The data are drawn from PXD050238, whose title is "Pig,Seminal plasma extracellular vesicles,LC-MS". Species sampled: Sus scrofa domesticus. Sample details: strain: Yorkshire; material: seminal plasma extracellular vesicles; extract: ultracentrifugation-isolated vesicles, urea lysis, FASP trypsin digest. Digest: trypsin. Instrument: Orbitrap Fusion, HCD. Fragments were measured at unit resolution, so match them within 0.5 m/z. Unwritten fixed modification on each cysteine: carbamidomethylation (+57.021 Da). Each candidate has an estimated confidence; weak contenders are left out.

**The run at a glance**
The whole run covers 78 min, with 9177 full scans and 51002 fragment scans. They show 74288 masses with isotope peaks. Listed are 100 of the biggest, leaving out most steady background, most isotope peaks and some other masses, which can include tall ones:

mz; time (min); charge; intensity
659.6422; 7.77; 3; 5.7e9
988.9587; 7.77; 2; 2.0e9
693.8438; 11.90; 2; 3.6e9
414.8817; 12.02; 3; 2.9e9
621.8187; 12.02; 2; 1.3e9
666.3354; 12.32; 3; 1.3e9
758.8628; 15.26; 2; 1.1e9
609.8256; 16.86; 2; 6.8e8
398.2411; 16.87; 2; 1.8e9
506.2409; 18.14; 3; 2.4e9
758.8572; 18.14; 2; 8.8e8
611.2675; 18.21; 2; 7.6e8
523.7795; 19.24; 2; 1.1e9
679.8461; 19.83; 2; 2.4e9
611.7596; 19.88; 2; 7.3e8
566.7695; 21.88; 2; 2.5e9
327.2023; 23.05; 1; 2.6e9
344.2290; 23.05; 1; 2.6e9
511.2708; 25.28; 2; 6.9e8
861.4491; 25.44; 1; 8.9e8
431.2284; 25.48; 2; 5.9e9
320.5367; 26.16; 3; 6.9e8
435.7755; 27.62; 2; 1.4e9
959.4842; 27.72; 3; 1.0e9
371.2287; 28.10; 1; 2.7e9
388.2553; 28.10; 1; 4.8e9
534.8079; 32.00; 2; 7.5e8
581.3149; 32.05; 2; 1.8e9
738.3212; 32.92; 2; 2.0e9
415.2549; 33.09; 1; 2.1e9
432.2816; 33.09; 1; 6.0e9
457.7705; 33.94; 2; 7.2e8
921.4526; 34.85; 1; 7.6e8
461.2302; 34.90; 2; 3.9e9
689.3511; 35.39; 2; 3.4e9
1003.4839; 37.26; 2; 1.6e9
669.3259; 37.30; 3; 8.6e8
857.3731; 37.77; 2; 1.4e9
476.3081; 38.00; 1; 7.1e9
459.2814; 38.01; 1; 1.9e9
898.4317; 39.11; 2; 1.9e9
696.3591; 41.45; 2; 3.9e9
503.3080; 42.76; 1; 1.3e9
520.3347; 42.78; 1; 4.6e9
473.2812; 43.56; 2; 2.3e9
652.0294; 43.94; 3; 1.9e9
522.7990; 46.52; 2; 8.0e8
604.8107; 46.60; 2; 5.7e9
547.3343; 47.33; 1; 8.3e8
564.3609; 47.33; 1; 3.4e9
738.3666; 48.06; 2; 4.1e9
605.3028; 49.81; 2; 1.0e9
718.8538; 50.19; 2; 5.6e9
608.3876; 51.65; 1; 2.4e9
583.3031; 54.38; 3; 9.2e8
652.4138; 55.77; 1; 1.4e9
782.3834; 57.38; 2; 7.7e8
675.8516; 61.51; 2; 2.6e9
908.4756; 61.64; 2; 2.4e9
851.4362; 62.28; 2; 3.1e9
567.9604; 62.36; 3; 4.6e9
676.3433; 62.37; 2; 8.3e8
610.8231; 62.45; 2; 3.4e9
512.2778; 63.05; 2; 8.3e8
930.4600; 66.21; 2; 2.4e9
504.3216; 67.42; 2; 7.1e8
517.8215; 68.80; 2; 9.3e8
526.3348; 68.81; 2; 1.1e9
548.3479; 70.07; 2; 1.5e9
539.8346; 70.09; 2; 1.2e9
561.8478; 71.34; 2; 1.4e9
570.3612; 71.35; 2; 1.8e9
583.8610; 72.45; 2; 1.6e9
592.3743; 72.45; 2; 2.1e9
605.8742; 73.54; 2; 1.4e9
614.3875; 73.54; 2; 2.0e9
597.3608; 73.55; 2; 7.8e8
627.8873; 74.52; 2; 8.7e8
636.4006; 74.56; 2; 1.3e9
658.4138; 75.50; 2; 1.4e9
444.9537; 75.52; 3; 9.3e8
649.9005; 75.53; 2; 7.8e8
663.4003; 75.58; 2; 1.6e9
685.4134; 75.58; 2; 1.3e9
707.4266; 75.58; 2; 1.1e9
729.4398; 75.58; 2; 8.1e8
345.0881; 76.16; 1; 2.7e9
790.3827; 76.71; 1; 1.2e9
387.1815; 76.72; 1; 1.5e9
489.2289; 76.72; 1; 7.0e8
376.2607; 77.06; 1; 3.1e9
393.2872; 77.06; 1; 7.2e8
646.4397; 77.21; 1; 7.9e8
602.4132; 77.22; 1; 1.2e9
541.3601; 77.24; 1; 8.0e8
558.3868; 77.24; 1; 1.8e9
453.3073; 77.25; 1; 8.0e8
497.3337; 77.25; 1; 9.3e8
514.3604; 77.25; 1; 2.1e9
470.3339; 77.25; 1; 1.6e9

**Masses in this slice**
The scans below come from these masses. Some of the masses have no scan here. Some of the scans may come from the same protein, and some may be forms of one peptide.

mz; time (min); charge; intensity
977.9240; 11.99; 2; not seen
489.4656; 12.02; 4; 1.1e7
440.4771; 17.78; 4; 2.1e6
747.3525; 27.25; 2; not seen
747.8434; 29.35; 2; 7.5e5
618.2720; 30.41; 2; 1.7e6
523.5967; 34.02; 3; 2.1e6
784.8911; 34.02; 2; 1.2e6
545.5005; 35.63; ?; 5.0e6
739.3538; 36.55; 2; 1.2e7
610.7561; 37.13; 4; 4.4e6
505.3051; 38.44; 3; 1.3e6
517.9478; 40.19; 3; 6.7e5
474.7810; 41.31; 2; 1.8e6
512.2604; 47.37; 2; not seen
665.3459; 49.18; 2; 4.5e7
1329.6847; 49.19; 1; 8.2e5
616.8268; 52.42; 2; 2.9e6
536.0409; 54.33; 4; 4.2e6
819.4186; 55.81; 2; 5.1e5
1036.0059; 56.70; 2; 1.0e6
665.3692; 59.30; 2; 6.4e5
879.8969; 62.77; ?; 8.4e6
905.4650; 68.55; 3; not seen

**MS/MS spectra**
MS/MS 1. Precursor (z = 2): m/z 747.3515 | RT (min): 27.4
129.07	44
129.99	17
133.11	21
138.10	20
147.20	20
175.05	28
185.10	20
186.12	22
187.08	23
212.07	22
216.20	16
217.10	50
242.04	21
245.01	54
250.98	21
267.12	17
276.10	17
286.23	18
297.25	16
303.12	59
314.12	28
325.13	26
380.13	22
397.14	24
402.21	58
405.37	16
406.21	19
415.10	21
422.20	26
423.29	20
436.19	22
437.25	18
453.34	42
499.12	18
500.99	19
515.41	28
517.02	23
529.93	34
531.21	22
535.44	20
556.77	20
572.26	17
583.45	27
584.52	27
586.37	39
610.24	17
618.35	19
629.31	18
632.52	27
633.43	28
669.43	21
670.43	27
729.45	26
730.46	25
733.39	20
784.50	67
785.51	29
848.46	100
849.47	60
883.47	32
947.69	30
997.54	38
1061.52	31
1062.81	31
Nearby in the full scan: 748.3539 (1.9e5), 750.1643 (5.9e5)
Suggested sequence: DESTNVDM[Oxidation]ALVQR, 99%
Peak identities: {"y1": 175.05, "y2": 303.12, "y3": 402.21, "y4": 515.41, "y5": 586.37, "y6": 733.39, "y7": 848.46, "y9": 1061.52, "y9 2+": 531.21, "b2": 245.01, "b3-H2O": 314.12, "b4-H2O": 415.10, "b6-NH3": 629.31, "a2": 217.10, "y7 M+1": 849.47}

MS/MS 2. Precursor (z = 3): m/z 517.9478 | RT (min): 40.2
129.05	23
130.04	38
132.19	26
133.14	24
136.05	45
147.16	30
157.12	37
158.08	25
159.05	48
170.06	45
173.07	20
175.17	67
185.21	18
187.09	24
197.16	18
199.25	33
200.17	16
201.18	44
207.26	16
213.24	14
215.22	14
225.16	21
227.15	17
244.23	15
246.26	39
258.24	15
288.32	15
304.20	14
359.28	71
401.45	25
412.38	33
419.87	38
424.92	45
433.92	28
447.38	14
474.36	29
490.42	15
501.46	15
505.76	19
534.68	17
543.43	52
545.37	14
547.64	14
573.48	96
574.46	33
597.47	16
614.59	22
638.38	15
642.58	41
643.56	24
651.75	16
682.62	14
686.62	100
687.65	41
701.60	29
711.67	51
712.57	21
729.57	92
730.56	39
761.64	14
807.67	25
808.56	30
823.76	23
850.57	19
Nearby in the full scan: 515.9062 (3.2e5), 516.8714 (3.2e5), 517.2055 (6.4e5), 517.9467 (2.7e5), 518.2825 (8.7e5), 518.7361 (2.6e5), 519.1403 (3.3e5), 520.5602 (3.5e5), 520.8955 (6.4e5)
Suggested sequence: REDAAVSHLVDALR, 99%
Peak identities: {"y1": 175.17, "y2": 288.32, "y3": 359.28, "y4": 474.36, "y5": 573.48, "y6": 686.62, "y7": 823.76, "y7 2+": 412.38, "y9 2+": 505.76, "b3": 401.45, "b3 2+": 201.18, "b5": 543.43, "b6": 642.58, "b7": 729.57, "b8 2+": 433.92, "b9 2+": 490.42, "b11 2+": 597.47, "a2": 258.24, "y5 M+1": 574.46, "y6 M+1": 687.65, "b7 M+1": 730.56}

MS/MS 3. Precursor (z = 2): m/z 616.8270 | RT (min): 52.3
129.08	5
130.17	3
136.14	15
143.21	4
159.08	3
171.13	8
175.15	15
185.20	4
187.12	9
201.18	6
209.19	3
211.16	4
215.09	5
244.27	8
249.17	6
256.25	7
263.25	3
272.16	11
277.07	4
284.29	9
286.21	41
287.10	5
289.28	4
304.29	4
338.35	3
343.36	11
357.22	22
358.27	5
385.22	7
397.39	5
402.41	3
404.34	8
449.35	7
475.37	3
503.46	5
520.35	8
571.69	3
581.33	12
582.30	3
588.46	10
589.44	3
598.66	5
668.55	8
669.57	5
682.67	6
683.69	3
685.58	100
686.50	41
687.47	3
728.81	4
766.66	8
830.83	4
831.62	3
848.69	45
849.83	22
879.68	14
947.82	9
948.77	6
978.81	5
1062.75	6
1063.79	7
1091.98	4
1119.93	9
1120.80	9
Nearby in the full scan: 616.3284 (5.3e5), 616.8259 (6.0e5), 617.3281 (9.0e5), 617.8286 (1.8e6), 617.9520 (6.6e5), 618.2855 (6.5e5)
Suggested sequence: LGDVYPWLNR, 99%
Peak identities: {"y1": 175.15, "y2": 289.28, "y3": 402.41, "y4": 588.46, "y5": 685.58, "y5 2+": 343.36, "y6": 848.69, "y7": 947.82, "y8": 1062.75, "y9": 1119.93, "b2": 171.13, "b3": 286.21, "y2-NH3": 272.16, "y5-NH3": 668.55, "a2": 143.21, "a4": 357.22, "a5": 520.35, "immonium Y": 136.14, "immonium W": 159.08, "y4 M+1": 589.44, "y5 M+1": 686.50, "y6 M+1": 849.83, "y7 M+1": 948.77}

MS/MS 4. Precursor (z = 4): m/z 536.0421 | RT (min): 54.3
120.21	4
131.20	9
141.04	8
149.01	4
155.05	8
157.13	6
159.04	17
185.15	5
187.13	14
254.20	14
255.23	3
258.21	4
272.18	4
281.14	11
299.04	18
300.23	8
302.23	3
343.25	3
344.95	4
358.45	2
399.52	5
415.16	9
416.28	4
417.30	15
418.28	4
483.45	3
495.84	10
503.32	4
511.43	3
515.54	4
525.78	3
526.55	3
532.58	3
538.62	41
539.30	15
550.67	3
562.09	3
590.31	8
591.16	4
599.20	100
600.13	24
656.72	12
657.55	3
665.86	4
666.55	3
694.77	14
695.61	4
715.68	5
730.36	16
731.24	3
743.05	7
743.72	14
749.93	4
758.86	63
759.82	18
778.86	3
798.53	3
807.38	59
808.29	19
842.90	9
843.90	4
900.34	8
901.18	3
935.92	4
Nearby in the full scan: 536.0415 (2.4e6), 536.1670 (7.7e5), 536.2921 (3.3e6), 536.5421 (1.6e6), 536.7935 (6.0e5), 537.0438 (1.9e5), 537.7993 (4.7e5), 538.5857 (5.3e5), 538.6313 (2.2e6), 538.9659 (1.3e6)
Suggested sequence: GTIADAPGFDPLRDAEVLRK, 99%
Peak identities: {"y4": 515.54, "y10 2+": 599.20, "y12 2+": 730.36, "y13 2+": 758.86, "y14 2+": 807.38, "y14 3+": 538.62, "y15 2+": 842.90, "b2": 159.04, "b3": 272.18, "b4": 343.25, "b2-H2O": 141.04, "b3-H2O": 254.20, "a2": 131.20, "y11 2+ or b13 2+": 656.72, "immonium F": 120.21}

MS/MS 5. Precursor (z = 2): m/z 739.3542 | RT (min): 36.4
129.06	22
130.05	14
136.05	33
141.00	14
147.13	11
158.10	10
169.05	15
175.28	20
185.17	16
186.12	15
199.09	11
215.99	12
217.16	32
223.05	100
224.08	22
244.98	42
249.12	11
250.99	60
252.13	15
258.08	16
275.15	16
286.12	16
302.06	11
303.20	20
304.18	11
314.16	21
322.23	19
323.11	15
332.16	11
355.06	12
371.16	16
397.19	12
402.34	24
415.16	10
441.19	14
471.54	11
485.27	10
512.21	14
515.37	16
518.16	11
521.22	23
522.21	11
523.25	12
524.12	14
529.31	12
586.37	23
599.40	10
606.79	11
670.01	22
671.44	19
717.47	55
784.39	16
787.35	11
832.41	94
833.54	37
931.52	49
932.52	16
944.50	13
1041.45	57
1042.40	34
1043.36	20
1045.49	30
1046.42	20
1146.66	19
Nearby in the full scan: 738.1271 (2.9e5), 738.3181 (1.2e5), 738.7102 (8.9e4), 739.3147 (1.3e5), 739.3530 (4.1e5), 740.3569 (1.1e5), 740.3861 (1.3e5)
Compared with scan 1, this peptide measures about 15.99 Da lighter. The peaks in common include scan 1's b2, y1, y2, y3, y4 and y5. Shifted by that mass, divided by the ion's charge: scan 1's y6 to 717.47, y7 to 832.41, y9 to 1045.49, y9 2+ to 523.25.
Suggested sequence: DESTNVDMALVQR, 99%
Peak identities: {"y1": 175.28, "y2": 303.20, "y3": 402.34, "y4": 515.37, "y5": 586.37, "y6": 717.47, "y7": 832.41, "y8": 931.52, "y9": 1045.49, "y9 2+": 523.25, "y10": 1146.66, "b2": 244.98, "b3": 332.16, "y1-NH3": 158.10, "b3-H2O": 314.16, "b4-H2O": 415.16, "a2": 217.16, "y7 M+1": 833.54, "y8 M+1": 932.52, "y9 M+1": 1046.42}

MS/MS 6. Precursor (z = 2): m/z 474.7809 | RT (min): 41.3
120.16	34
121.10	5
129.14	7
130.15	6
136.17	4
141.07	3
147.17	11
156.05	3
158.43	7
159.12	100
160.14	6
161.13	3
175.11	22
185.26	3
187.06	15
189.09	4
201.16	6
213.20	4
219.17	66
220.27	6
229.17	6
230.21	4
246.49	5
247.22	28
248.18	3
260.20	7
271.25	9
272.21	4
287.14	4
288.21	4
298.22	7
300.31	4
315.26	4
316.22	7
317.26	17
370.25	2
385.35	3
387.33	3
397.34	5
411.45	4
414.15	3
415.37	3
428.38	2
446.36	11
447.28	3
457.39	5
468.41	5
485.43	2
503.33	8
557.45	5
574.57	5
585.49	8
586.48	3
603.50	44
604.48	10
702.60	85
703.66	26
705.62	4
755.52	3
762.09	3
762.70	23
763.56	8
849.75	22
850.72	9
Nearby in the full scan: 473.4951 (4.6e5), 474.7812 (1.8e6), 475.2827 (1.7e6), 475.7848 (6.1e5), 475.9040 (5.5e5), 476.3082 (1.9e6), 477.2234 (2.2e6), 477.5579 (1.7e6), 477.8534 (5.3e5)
Suggested sequence: VFQKELGK, 95%
Peak identities: {"y1": 147.17, "y3": 317.26, "y4": 446.36, "y6": 702.60, "b2": 247.22, "b4": 503.33, "y1-H2O": 129.14, "y3-NH3": 300.31, "y4-H2O": 428.38, "y5-NH3": 557.45, "b2-H2O": 229.17, "b4-H2O": 485.43, "a2": 219.17, "immonium F": 120.16, "y4 M+1": 447.28, "y6 M+1": 703.66}

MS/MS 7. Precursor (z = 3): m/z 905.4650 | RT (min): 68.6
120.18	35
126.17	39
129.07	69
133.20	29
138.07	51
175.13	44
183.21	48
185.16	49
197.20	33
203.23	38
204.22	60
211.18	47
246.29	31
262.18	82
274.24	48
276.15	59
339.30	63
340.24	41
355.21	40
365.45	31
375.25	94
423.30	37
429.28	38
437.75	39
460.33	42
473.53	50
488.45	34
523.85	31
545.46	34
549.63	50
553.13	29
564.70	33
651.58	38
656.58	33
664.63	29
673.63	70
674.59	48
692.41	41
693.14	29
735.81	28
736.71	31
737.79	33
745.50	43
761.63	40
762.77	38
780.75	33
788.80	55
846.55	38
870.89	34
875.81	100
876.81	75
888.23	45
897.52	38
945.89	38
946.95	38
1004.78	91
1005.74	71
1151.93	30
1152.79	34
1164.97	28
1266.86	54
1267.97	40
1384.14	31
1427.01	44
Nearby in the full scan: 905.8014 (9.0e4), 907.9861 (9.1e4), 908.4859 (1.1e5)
Suggested sequence: ETPLKPLPVEALCDFESDQGLISR, 99%
Peak identities: {"y1": 175.13, "y2": 262.18, "y3": 375.25, "y4": 488.45, "y5": 545.46, "y6": 673.63, "y7": 788.80, "y8": 875.81, "y9": 1004.78, "y10": 1151.93, "y11": 1266.86, "y12": 1427.01, "y15 2+": 870.89, "b10 2+": 553.13, "a2": 203.23, "immonium F": 120.18, "y9 M+1": 1005.74, "y11 M+1": 1267.97}

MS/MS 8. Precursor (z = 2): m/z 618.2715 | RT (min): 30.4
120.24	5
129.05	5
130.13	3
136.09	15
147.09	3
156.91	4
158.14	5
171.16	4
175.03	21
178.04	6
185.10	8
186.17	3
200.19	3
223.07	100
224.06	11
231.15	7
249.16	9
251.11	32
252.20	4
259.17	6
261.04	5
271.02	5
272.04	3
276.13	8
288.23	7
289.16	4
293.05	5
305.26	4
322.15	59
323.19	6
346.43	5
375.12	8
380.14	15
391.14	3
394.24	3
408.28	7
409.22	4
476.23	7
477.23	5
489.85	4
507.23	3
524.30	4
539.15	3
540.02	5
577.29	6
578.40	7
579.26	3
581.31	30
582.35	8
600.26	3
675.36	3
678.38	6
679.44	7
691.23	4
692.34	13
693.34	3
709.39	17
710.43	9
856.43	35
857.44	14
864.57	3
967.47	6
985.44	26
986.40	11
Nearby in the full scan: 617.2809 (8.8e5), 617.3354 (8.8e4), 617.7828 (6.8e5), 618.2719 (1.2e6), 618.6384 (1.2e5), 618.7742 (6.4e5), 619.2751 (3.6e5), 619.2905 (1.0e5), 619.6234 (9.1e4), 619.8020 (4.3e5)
Suggested sequence: SYEFQGSDFR, 99%
Peak identities: {"y1": 175.03, "y2": 322.15, "y4": 524.30, "y5": 581.31, "y6": 709.39, "y7": 856.43, "y8": 985.44, "b2": 251.11, "b3": 380.14, "y1-NH3": 158.14, "y2-NH3": 305.26, "y4-NH3": 507.23, "y6-H2O": 691.23, "y6-NH3": 692.34, "y8-H2O": 967.47, "a2": 223.07, "immonium Y": 136.09, "y5 M+1": 582.35, "y6-NH3 M+1": 693.34, "y6 M+1": 710.43, "y7 M+1": 857.44, "y8 M+1": 986.40}

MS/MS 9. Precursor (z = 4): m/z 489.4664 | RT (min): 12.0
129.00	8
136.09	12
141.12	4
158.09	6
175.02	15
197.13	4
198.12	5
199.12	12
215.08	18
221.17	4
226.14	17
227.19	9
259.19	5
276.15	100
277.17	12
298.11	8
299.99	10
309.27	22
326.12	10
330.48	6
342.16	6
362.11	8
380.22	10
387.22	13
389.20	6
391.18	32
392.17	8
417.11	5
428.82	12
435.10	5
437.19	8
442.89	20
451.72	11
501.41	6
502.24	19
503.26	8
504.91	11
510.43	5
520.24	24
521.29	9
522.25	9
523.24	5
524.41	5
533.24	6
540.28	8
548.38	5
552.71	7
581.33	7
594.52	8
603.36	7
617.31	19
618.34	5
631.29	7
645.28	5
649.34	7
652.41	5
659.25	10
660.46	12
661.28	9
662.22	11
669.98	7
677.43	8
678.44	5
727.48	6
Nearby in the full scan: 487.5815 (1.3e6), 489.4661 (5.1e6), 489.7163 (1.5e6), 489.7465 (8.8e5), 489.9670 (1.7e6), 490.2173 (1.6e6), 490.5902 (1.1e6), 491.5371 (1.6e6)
Suggested sequence: EIHCHPQYGTDPEDTR, 99%
Peak identities: {"y1": 175.02, "y2": 276.15, "y3": 391.18, "y4": 520.24, "y5": 617.31, "y5 2+": 309.27, "b3": 380.22, "b4": 540.28, "b5": 677.43, "b7 2+": 451.72, "b8 2+": 533.24, "y1-NH3": 158.09, "y4-H2O": 502.24, "b5-H2O": 659.25, "a2": 215.08, "b4-H2O or b13 3+": 522.25, "immonium Y": 136.09, "y3 M+1": 392.17, "y4 M+1": 521.29, "y5 M+1": 618.34, "b5 M+1": 678.44}

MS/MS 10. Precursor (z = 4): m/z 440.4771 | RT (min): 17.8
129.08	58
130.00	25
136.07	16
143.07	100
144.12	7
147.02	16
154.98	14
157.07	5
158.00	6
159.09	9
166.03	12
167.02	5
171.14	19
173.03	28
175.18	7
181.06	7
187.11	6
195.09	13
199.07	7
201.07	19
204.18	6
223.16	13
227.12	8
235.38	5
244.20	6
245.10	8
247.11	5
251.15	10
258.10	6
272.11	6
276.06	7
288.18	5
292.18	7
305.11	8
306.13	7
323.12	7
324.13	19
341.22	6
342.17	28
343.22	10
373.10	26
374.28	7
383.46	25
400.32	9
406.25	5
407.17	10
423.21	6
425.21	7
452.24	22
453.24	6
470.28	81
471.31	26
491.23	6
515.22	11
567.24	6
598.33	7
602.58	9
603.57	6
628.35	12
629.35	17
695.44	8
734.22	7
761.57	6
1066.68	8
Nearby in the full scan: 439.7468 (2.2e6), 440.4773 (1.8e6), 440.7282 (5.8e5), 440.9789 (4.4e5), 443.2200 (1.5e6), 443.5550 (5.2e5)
Suggested sequence: AVAENAHGFTYKPPEK, 99%
Peak identities: {"y1": 147.02, "y2": 276.06, "y3": 373.10, "y3 2+": 187.11, "y4": 470.28, "y5": 598.33, "y6": 761.57, "y9": 1066.68, "y10 2+": 602.58, "b2": 171.14, "y1-H2O": 129.08, "y2-H2O": 258.10, "y4-H2O": 452.24, "a2": 143.07, "immonium Y": 136.07, "y3 M+1": 374.28, "y4 M+1": 471.31}

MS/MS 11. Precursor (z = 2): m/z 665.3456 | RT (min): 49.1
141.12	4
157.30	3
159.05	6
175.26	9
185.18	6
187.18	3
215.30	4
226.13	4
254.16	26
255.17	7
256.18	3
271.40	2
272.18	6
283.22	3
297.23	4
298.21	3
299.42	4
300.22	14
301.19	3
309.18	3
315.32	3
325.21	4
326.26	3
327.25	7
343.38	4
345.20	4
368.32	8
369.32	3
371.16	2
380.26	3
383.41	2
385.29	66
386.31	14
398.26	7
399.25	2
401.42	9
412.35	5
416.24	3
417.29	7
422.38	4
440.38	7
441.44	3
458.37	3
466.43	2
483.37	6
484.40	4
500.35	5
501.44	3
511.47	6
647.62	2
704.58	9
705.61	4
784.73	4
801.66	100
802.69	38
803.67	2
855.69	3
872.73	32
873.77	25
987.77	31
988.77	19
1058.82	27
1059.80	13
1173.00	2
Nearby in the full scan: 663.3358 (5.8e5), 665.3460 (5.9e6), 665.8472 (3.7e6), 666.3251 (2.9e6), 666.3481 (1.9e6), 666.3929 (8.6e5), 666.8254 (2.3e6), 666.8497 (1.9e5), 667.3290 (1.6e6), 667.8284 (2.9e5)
Suggested sequence: GTIADAPGFDPLR, 99%
Peak identities: {"y1": 175.26, "y3": 385.29, "y4": 500.35, "y5": 647.62, "y6": 704.58, "y7": 801.66, "y7 2+": 401.42, "y8": 872.73, "y9": 987.77, "y10": 1058.82, "b4": 343.38, "b5": 458.37, "y1-H2O": 157.30, "y2-NH3": 271.40, "y3-NH3": 368.32, "y4-NH3": 483.37, "y8-NH3": 855.69, "b2-H2O": 141.12, "b3-H2O": 254.16, "b5-H2O": 440.38, "b6-H2O": 511.47, "a4": 315.32, "y3 M+1": 386.31, "b5-H2O M+1": 441.44, "y6 M+1": 705.61, "y7 M+1": 802.69, "y9 M+1": 988.77, "y10 M+1": 1059.80}

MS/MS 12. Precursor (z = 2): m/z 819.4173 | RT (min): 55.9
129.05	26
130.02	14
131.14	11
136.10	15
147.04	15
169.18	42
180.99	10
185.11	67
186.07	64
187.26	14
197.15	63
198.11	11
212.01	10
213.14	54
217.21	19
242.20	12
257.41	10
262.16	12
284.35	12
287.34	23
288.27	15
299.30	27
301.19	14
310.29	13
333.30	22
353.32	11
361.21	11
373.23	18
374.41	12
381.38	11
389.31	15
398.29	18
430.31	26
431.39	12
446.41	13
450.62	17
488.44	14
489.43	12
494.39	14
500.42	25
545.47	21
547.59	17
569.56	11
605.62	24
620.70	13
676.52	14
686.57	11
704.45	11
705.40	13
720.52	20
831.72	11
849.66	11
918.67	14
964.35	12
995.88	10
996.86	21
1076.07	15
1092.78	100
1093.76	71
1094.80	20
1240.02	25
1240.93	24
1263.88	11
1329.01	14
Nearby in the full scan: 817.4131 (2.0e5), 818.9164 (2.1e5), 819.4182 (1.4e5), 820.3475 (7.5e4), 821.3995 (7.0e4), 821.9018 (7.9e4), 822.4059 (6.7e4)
Suggested sequence: VIGQFPFQDSELEK at M+1, 95%
Peak identities: {"y1": 147.04, "y3": 389.31, "y5": 605.62, "y6": 720.52, "y9": 1092.78, "y10 2+": 620.70, "b2": 213.14, "b4": 398.29, "b5": 545.47, "y4-H2O": 500.42, "b4-NH3": 381.38, "a2": 185.11, "a3": 242.20, "y9 M+1": 1093.76}

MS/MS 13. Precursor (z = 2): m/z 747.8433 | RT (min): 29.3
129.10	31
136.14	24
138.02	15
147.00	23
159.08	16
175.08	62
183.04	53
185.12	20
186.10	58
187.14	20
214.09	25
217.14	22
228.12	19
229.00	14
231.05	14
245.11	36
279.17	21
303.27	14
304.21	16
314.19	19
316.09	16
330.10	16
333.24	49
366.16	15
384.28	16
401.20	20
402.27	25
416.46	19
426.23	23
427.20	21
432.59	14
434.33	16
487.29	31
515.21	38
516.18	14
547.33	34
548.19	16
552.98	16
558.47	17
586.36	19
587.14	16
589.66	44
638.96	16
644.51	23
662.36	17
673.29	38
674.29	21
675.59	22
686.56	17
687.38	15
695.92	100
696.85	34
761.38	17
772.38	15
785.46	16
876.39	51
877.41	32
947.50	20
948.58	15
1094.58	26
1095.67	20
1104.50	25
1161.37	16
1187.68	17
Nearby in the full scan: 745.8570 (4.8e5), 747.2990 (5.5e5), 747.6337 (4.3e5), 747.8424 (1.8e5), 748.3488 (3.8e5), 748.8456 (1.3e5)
Relative to scan 1, the neutral mass is about 0.98 Da heavier. The peaks in common include scan 1's b2, y1, y2, y3, y4 and y5.
Suggested sequence: DESTN[Deamidated]VDM[Oxidation]ALVQR, 75%
Peak identities: {"y1": 175.08, "y2": 303.27, "y3": 402.27, "y4": 515.21, "y5": 586.36, "y8": 947.50, "b2": 245.11, "y3-H2O": 384.28, "b3-H2O": 314.19, "a2": 217.14, "a3": 304.21, "y4 M+1": 516.18, "y8 M+1": 948.58}

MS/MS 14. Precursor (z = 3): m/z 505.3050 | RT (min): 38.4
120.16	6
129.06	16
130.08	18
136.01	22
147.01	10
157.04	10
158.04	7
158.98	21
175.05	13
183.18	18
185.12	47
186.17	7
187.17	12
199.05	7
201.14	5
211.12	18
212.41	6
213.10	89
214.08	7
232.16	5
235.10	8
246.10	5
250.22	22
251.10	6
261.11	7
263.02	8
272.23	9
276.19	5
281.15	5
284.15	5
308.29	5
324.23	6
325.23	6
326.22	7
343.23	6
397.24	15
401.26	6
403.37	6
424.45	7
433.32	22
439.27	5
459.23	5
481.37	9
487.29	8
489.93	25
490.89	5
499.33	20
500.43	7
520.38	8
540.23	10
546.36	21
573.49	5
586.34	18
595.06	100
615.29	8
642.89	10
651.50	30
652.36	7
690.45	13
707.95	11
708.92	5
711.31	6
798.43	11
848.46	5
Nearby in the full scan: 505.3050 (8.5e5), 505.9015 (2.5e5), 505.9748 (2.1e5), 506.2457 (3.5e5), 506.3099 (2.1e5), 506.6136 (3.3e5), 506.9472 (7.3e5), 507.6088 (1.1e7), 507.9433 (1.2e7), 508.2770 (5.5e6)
Suggested sequence: VLLPLLHNDARPR, 98%
Peak identities: {"y1": 175.05, "y2": 272.23, "y4 2+": 250.22, "y7 2+": 433.32, "y8 2+": 489.93, "y9 2+": 546.36, "y10 2+": 595.06, "y10 3+": 397.24, "y11 2+": 651.50, "y12 2+": 707.95, "b2": 213.10, "b3": 326.22, "y1-H2O": 157.04, "a2": 185.12}

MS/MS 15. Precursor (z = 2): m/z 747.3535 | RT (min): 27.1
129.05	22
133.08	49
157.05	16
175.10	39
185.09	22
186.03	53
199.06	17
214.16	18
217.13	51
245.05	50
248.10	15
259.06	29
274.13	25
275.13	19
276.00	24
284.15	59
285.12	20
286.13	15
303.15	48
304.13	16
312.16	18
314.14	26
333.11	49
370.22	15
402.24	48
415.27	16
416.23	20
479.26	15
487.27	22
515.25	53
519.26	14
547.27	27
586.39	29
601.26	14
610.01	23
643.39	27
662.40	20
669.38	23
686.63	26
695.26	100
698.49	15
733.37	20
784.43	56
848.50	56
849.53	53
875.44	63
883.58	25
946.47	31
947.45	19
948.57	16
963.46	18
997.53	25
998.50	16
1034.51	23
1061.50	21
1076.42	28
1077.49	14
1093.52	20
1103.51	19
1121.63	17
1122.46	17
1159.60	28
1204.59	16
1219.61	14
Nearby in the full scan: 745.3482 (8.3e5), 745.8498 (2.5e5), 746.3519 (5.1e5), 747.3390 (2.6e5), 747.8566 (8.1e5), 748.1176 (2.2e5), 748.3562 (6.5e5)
Same precursor as scan 1 and at about the same time. The peaks in common include that scan's y1, y2, y3, y4, y5, y6, y7 and y9.
Suggested sequence: DESTNVDM[Oxidation]ALVQR, 99%
Peak identities: {"y1": 175.10, "y2": 303.15, "y3": 402.24, "y4": 515.25, "y5": 586.39, "y6": 733.37, "y7": 848.50, "y8": 947.45, "y9": 1061.50, "b2": 245.05, "b5": 547.27, "y1-H2O": 157.05, "b3-H2O": 314.14, "a2": 217.13, "a5": 519.26}

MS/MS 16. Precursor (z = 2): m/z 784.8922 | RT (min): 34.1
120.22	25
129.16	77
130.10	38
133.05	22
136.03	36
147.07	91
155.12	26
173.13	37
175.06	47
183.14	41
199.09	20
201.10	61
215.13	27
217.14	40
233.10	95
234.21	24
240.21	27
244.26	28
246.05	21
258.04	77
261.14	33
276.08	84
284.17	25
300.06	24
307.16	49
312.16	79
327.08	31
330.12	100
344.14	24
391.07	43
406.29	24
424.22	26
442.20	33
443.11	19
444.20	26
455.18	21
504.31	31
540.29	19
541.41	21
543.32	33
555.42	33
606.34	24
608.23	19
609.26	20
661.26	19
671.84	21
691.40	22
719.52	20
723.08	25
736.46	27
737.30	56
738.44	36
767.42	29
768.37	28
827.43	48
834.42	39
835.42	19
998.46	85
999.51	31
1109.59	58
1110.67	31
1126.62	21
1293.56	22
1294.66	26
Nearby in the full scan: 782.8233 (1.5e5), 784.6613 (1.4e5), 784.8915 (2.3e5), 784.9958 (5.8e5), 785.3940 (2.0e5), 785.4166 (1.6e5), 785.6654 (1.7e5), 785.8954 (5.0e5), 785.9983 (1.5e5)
Suggested sequence: LSELQGNHWLDEK, 99%
Peak identities: {"y1": 147.07, "y2": 276.08, "y3": 391.07, "y4": 504.31, "y6": 827.43, "y8": 998.46, "y9": 1126.62, "b2": 201.10, "b3": 330.12, "b11": 1293.56, "y1-H2O": 129.16, "y12-H2O 2+": 719.52, "b2-H2O": 183.14, "b3-H2O": 312.16, "a2": 173.13, "a5": 543.32, "y8 M+1": 999.51}

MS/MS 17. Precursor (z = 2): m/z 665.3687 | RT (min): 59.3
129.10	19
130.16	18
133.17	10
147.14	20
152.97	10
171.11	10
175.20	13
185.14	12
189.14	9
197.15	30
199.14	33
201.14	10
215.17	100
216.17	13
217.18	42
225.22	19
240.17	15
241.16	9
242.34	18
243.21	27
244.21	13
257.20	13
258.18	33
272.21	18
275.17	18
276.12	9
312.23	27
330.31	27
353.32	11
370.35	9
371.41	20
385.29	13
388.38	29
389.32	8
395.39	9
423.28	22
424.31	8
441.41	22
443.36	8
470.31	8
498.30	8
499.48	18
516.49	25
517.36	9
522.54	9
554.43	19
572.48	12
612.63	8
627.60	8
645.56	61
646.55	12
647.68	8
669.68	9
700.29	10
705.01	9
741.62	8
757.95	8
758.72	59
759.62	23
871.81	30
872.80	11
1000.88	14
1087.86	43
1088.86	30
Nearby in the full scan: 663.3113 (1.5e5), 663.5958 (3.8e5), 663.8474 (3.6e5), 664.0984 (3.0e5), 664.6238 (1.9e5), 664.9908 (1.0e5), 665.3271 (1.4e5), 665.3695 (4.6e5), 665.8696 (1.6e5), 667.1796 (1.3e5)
Suggested sequence: ELSELIEQLQK, 99%
Peak identities: {"y1": 147.14, "y2": 275.17, "y3": 388.38, "y4": 516.49, "y5": 645.56, "y6": 758.72, "y7": 871.81, "y8": 1000.88, "y9": 1087.86, "b2": 243.21, "b3": 330.31, "b5": 572.48, "y3-H2O": 370.35, "y4-NH3": 499.48, "y6-NH3": 741.62, "b2-H2O": 225.22, "b3-H2O": 312.23, "b4-H2O": 441.41, "b5-H2O": 554.43, "a2": 215.17, "y3 M+1": 389.32, "y4 M+1": 517.36, "y5 M+1": 646.55, "y6 M+1": 759.62, "y7 M+1": 872.80, "y9 M+1": 1088.86}

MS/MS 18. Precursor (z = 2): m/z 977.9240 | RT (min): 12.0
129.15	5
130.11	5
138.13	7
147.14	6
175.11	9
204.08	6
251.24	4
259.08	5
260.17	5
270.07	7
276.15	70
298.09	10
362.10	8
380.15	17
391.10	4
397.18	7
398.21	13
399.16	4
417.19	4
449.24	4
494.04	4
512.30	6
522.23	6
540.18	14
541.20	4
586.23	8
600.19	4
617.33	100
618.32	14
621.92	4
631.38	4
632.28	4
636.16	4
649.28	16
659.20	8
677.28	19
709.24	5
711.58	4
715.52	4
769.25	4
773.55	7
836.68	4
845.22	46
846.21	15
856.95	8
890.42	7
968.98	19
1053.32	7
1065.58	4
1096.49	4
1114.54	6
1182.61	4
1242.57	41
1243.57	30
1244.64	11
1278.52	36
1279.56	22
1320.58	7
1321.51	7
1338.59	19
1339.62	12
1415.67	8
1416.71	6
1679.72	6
Same neutral mass as scan 9, at another charge and at about the same time. Recurring here: that scan's b3, b4, b5, y1, y2, y3 and y5.
Suggested sequence: EIHCHPQYGTDPEDTR, 99%
Peak identities: {"y1": 175.11, "y2": 276.15, "y3": 391.10, "y5": 617.33, "y8": 890.42, "y9": 1053.32, "y11": 1278.52, "y12": 1415.67, "y14 2+": 856.95, "b3": 380.15, "b4": 540.18, "b5": 677.28, "b8": 1065.58, "b11": 1338.59, "b14": 1679.72, "y2-NH3": 259.08, "y5-NH3": 600.19, "b3-H2O": 362.10, "b4-H2O": 522.23, "b5-H2O": 659.20, "b11-H2O": 1320.58, "a4": 512.30, "a5": 649.28, "precursor-H2O 2+": 968.98, "b4 M+1": 541.20, "y5 M+1": 618.32, "y11 M+1": 1279.56, "b11 M+1": 1339.62, "y12 M+1": 1416.71}

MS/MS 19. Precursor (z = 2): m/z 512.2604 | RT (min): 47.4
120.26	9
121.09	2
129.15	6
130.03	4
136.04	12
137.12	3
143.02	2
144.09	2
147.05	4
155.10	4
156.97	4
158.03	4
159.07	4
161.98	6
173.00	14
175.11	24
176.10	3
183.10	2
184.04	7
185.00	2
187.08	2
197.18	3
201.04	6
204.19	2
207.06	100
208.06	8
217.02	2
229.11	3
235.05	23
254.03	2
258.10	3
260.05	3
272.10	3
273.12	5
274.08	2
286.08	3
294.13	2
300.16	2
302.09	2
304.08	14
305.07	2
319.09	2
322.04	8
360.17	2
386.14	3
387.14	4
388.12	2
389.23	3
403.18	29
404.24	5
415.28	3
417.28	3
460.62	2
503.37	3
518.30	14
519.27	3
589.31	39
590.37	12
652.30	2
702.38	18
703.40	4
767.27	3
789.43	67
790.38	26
Suggested sequence: SFSLAN[Deamidated]LDR, 95%
Peak identities: {"y1": 175.11, "y3": 403.18, "y4": 518.30, "y5": 589.31, "y6": 702.38, "y7": 789.43, "b2": 235.05, "b3": 322.04, "y2-H2O": 272.10, "y2-NH3": 273.12, "b2-H2O": 217.02, "b3-H2O": 304.08, "b4-H2O": 417.28, "a2": 207.06, "a3": 294.13, "immonium F": 120.26, "y3 M+1": 404.24, "y4 M+1": 519.27, "y5 M+1": 590.37, "y6 M+1": 703.40, "y7 M+1": 790.38}

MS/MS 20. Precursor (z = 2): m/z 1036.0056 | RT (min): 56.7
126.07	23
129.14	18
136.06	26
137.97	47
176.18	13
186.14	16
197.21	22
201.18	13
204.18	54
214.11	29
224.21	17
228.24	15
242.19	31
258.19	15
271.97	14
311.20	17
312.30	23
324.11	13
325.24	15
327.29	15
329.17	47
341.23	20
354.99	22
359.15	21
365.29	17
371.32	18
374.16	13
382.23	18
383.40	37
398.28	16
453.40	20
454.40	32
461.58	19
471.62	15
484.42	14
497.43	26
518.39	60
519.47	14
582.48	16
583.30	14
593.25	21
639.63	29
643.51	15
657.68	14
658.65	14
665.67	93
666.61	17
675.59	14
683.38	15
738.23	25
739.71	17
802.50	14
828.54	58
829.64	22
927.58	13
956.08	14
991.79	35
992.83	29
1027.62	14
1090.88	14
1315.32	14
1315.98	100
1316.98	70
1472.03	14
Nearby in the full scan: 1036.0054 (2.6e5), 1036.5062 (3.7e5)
Suggested sequence: QLSAAEGVPQVYYFGPCGK, 99%
Peak identities: {"y2": 204.18, "y4": 461.58, "y5": 518.39, "y6": 665.67, "y7": 828.54, "y8": 991.79, "y9": 1090.88, "y11": 1315.98, "y11 2+": 658.65, "y13": 1472.03, "b2": 242.19, "b3": 329.17, "b5": 471.62, "b7": 657.68, "y1-H2O": 129.14, "y2-H2O": 186.14, "b2-H2O": 224.21, "b3-H2O": 311.20, "b3-NH3": 312.30, "b4-H2O": 382.23, "b4-NH3": 383.40, "b5-H2O": 453.40, "b5-NH3": 454.40, "b6-H2O": 582.48, "b7-H2O": 639.63, "a2": 214.11, "immonium Y": 136.06, "y5 M+1": 519.47, "y6 M+1": 666.61, "y7 M+1": 829.64, "y11 M+1": 1316.98}

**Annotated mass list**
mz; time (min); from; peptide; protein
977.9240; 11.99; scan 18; EIHCHPQYGTDPEDTR; Polycystin family receptor for egg jelly (A0A8D0Z542)
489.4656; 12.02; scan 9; EIHCHPQYGTDPEDTR; Polycystin family receptor for egg jelly (A0A8D0Z542)
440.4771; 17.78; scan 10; AVAENAHGFTYKPPEK; Polycystin family receptor for egg jelly (A0A8D0Z542)
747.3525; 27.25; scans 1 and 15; DESTNVDM[Oxidation]ALVQR; Annexin (A0A480XZU6)
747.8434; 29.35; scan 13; DESTN[Deamidated]VDM[Oxidation]ALVQR (uncertain); Annexin (A0A480XZU6), if the peptide is right
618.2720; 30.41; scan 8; SYEFQGSDFR; Dipeptidyl peptidase 3 (A0A8D1RQQ5)
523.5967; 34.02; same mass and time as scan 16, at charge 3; LSELQGNHWLDEK; Polycystin family receptor for egg jelly (A0A8D0Z542)
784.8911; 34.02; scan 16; LSELQGNHWLDEK; Polycystin family receptor for egg jelly (A0A8D0Z542)
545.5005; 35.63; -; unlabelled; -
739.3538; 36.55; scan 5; DESTNVDMALVQR; Annexin (A0A480XZU6)
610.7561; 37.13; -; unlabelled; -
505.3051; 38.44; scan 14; VLLPLLHNDARPR; Polycystin family receptor for egg jelly (A0A8D0Z542)
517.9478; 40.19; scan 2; REDAAVSHLVDALR; FADD
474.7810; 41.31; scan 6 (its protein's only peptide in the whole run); VFQKELGK; DST (rests on one peptide)
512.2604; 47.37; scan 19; SFSLAN[Deamidated]LDR; Polycystin family receptor for egg jelly (A0A8D0Z542)
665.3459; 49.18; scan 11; GTIADAPGFDPLR; Annexin (A0A480XZU6)
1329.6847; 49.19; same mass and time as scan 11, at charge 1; GTIADAPGFDPLR; Annexin (A0A480XZU6)
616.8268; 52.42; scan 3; LGDVYPWLNR; Polycystin family receptor for egg jelly (A0A8D0Z542)
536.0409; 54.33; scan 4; GTIADAPGFDPLRDAEVLRK; Annexin (A0A480XZU6)
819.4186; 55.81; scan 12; VIGQFPFQDSELEK at M+1; EXOC6B
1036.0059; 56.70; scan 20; QLSAAEGVPQVYYFGPCGK; a variant or close relative of CSNK1G3
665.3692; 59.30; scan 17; ELSELIEQLQK; PPL
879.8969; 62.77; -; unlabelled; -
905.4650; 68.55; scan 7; ETPLKPLPVEALCDFESDQGLISR; PPL

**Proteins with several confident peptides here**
- Scans 1, 4, 5, 11 and 15: 3 peptides of Annexin (A0A480XZU6). These scans cover residues 271-290 and 426-438 of its 584 residues. Scan 13 may belong here too.
- Scans 3, 9, 10, 14, 16, 18 and 19: 6 peptides of Polycystin family receptor for egg jelly (A0A8D0Z542). These scans cover residues 1760-1782, 1823-1838, 1851-1866, 1901-1913 and 1954-1962 of its 2256 residues.
- Scans 7 and 17: 2 peptides of Periplakin (PPL, F1RK90). These scans cover residues 196-206 and 566-589 of its 1925 residues.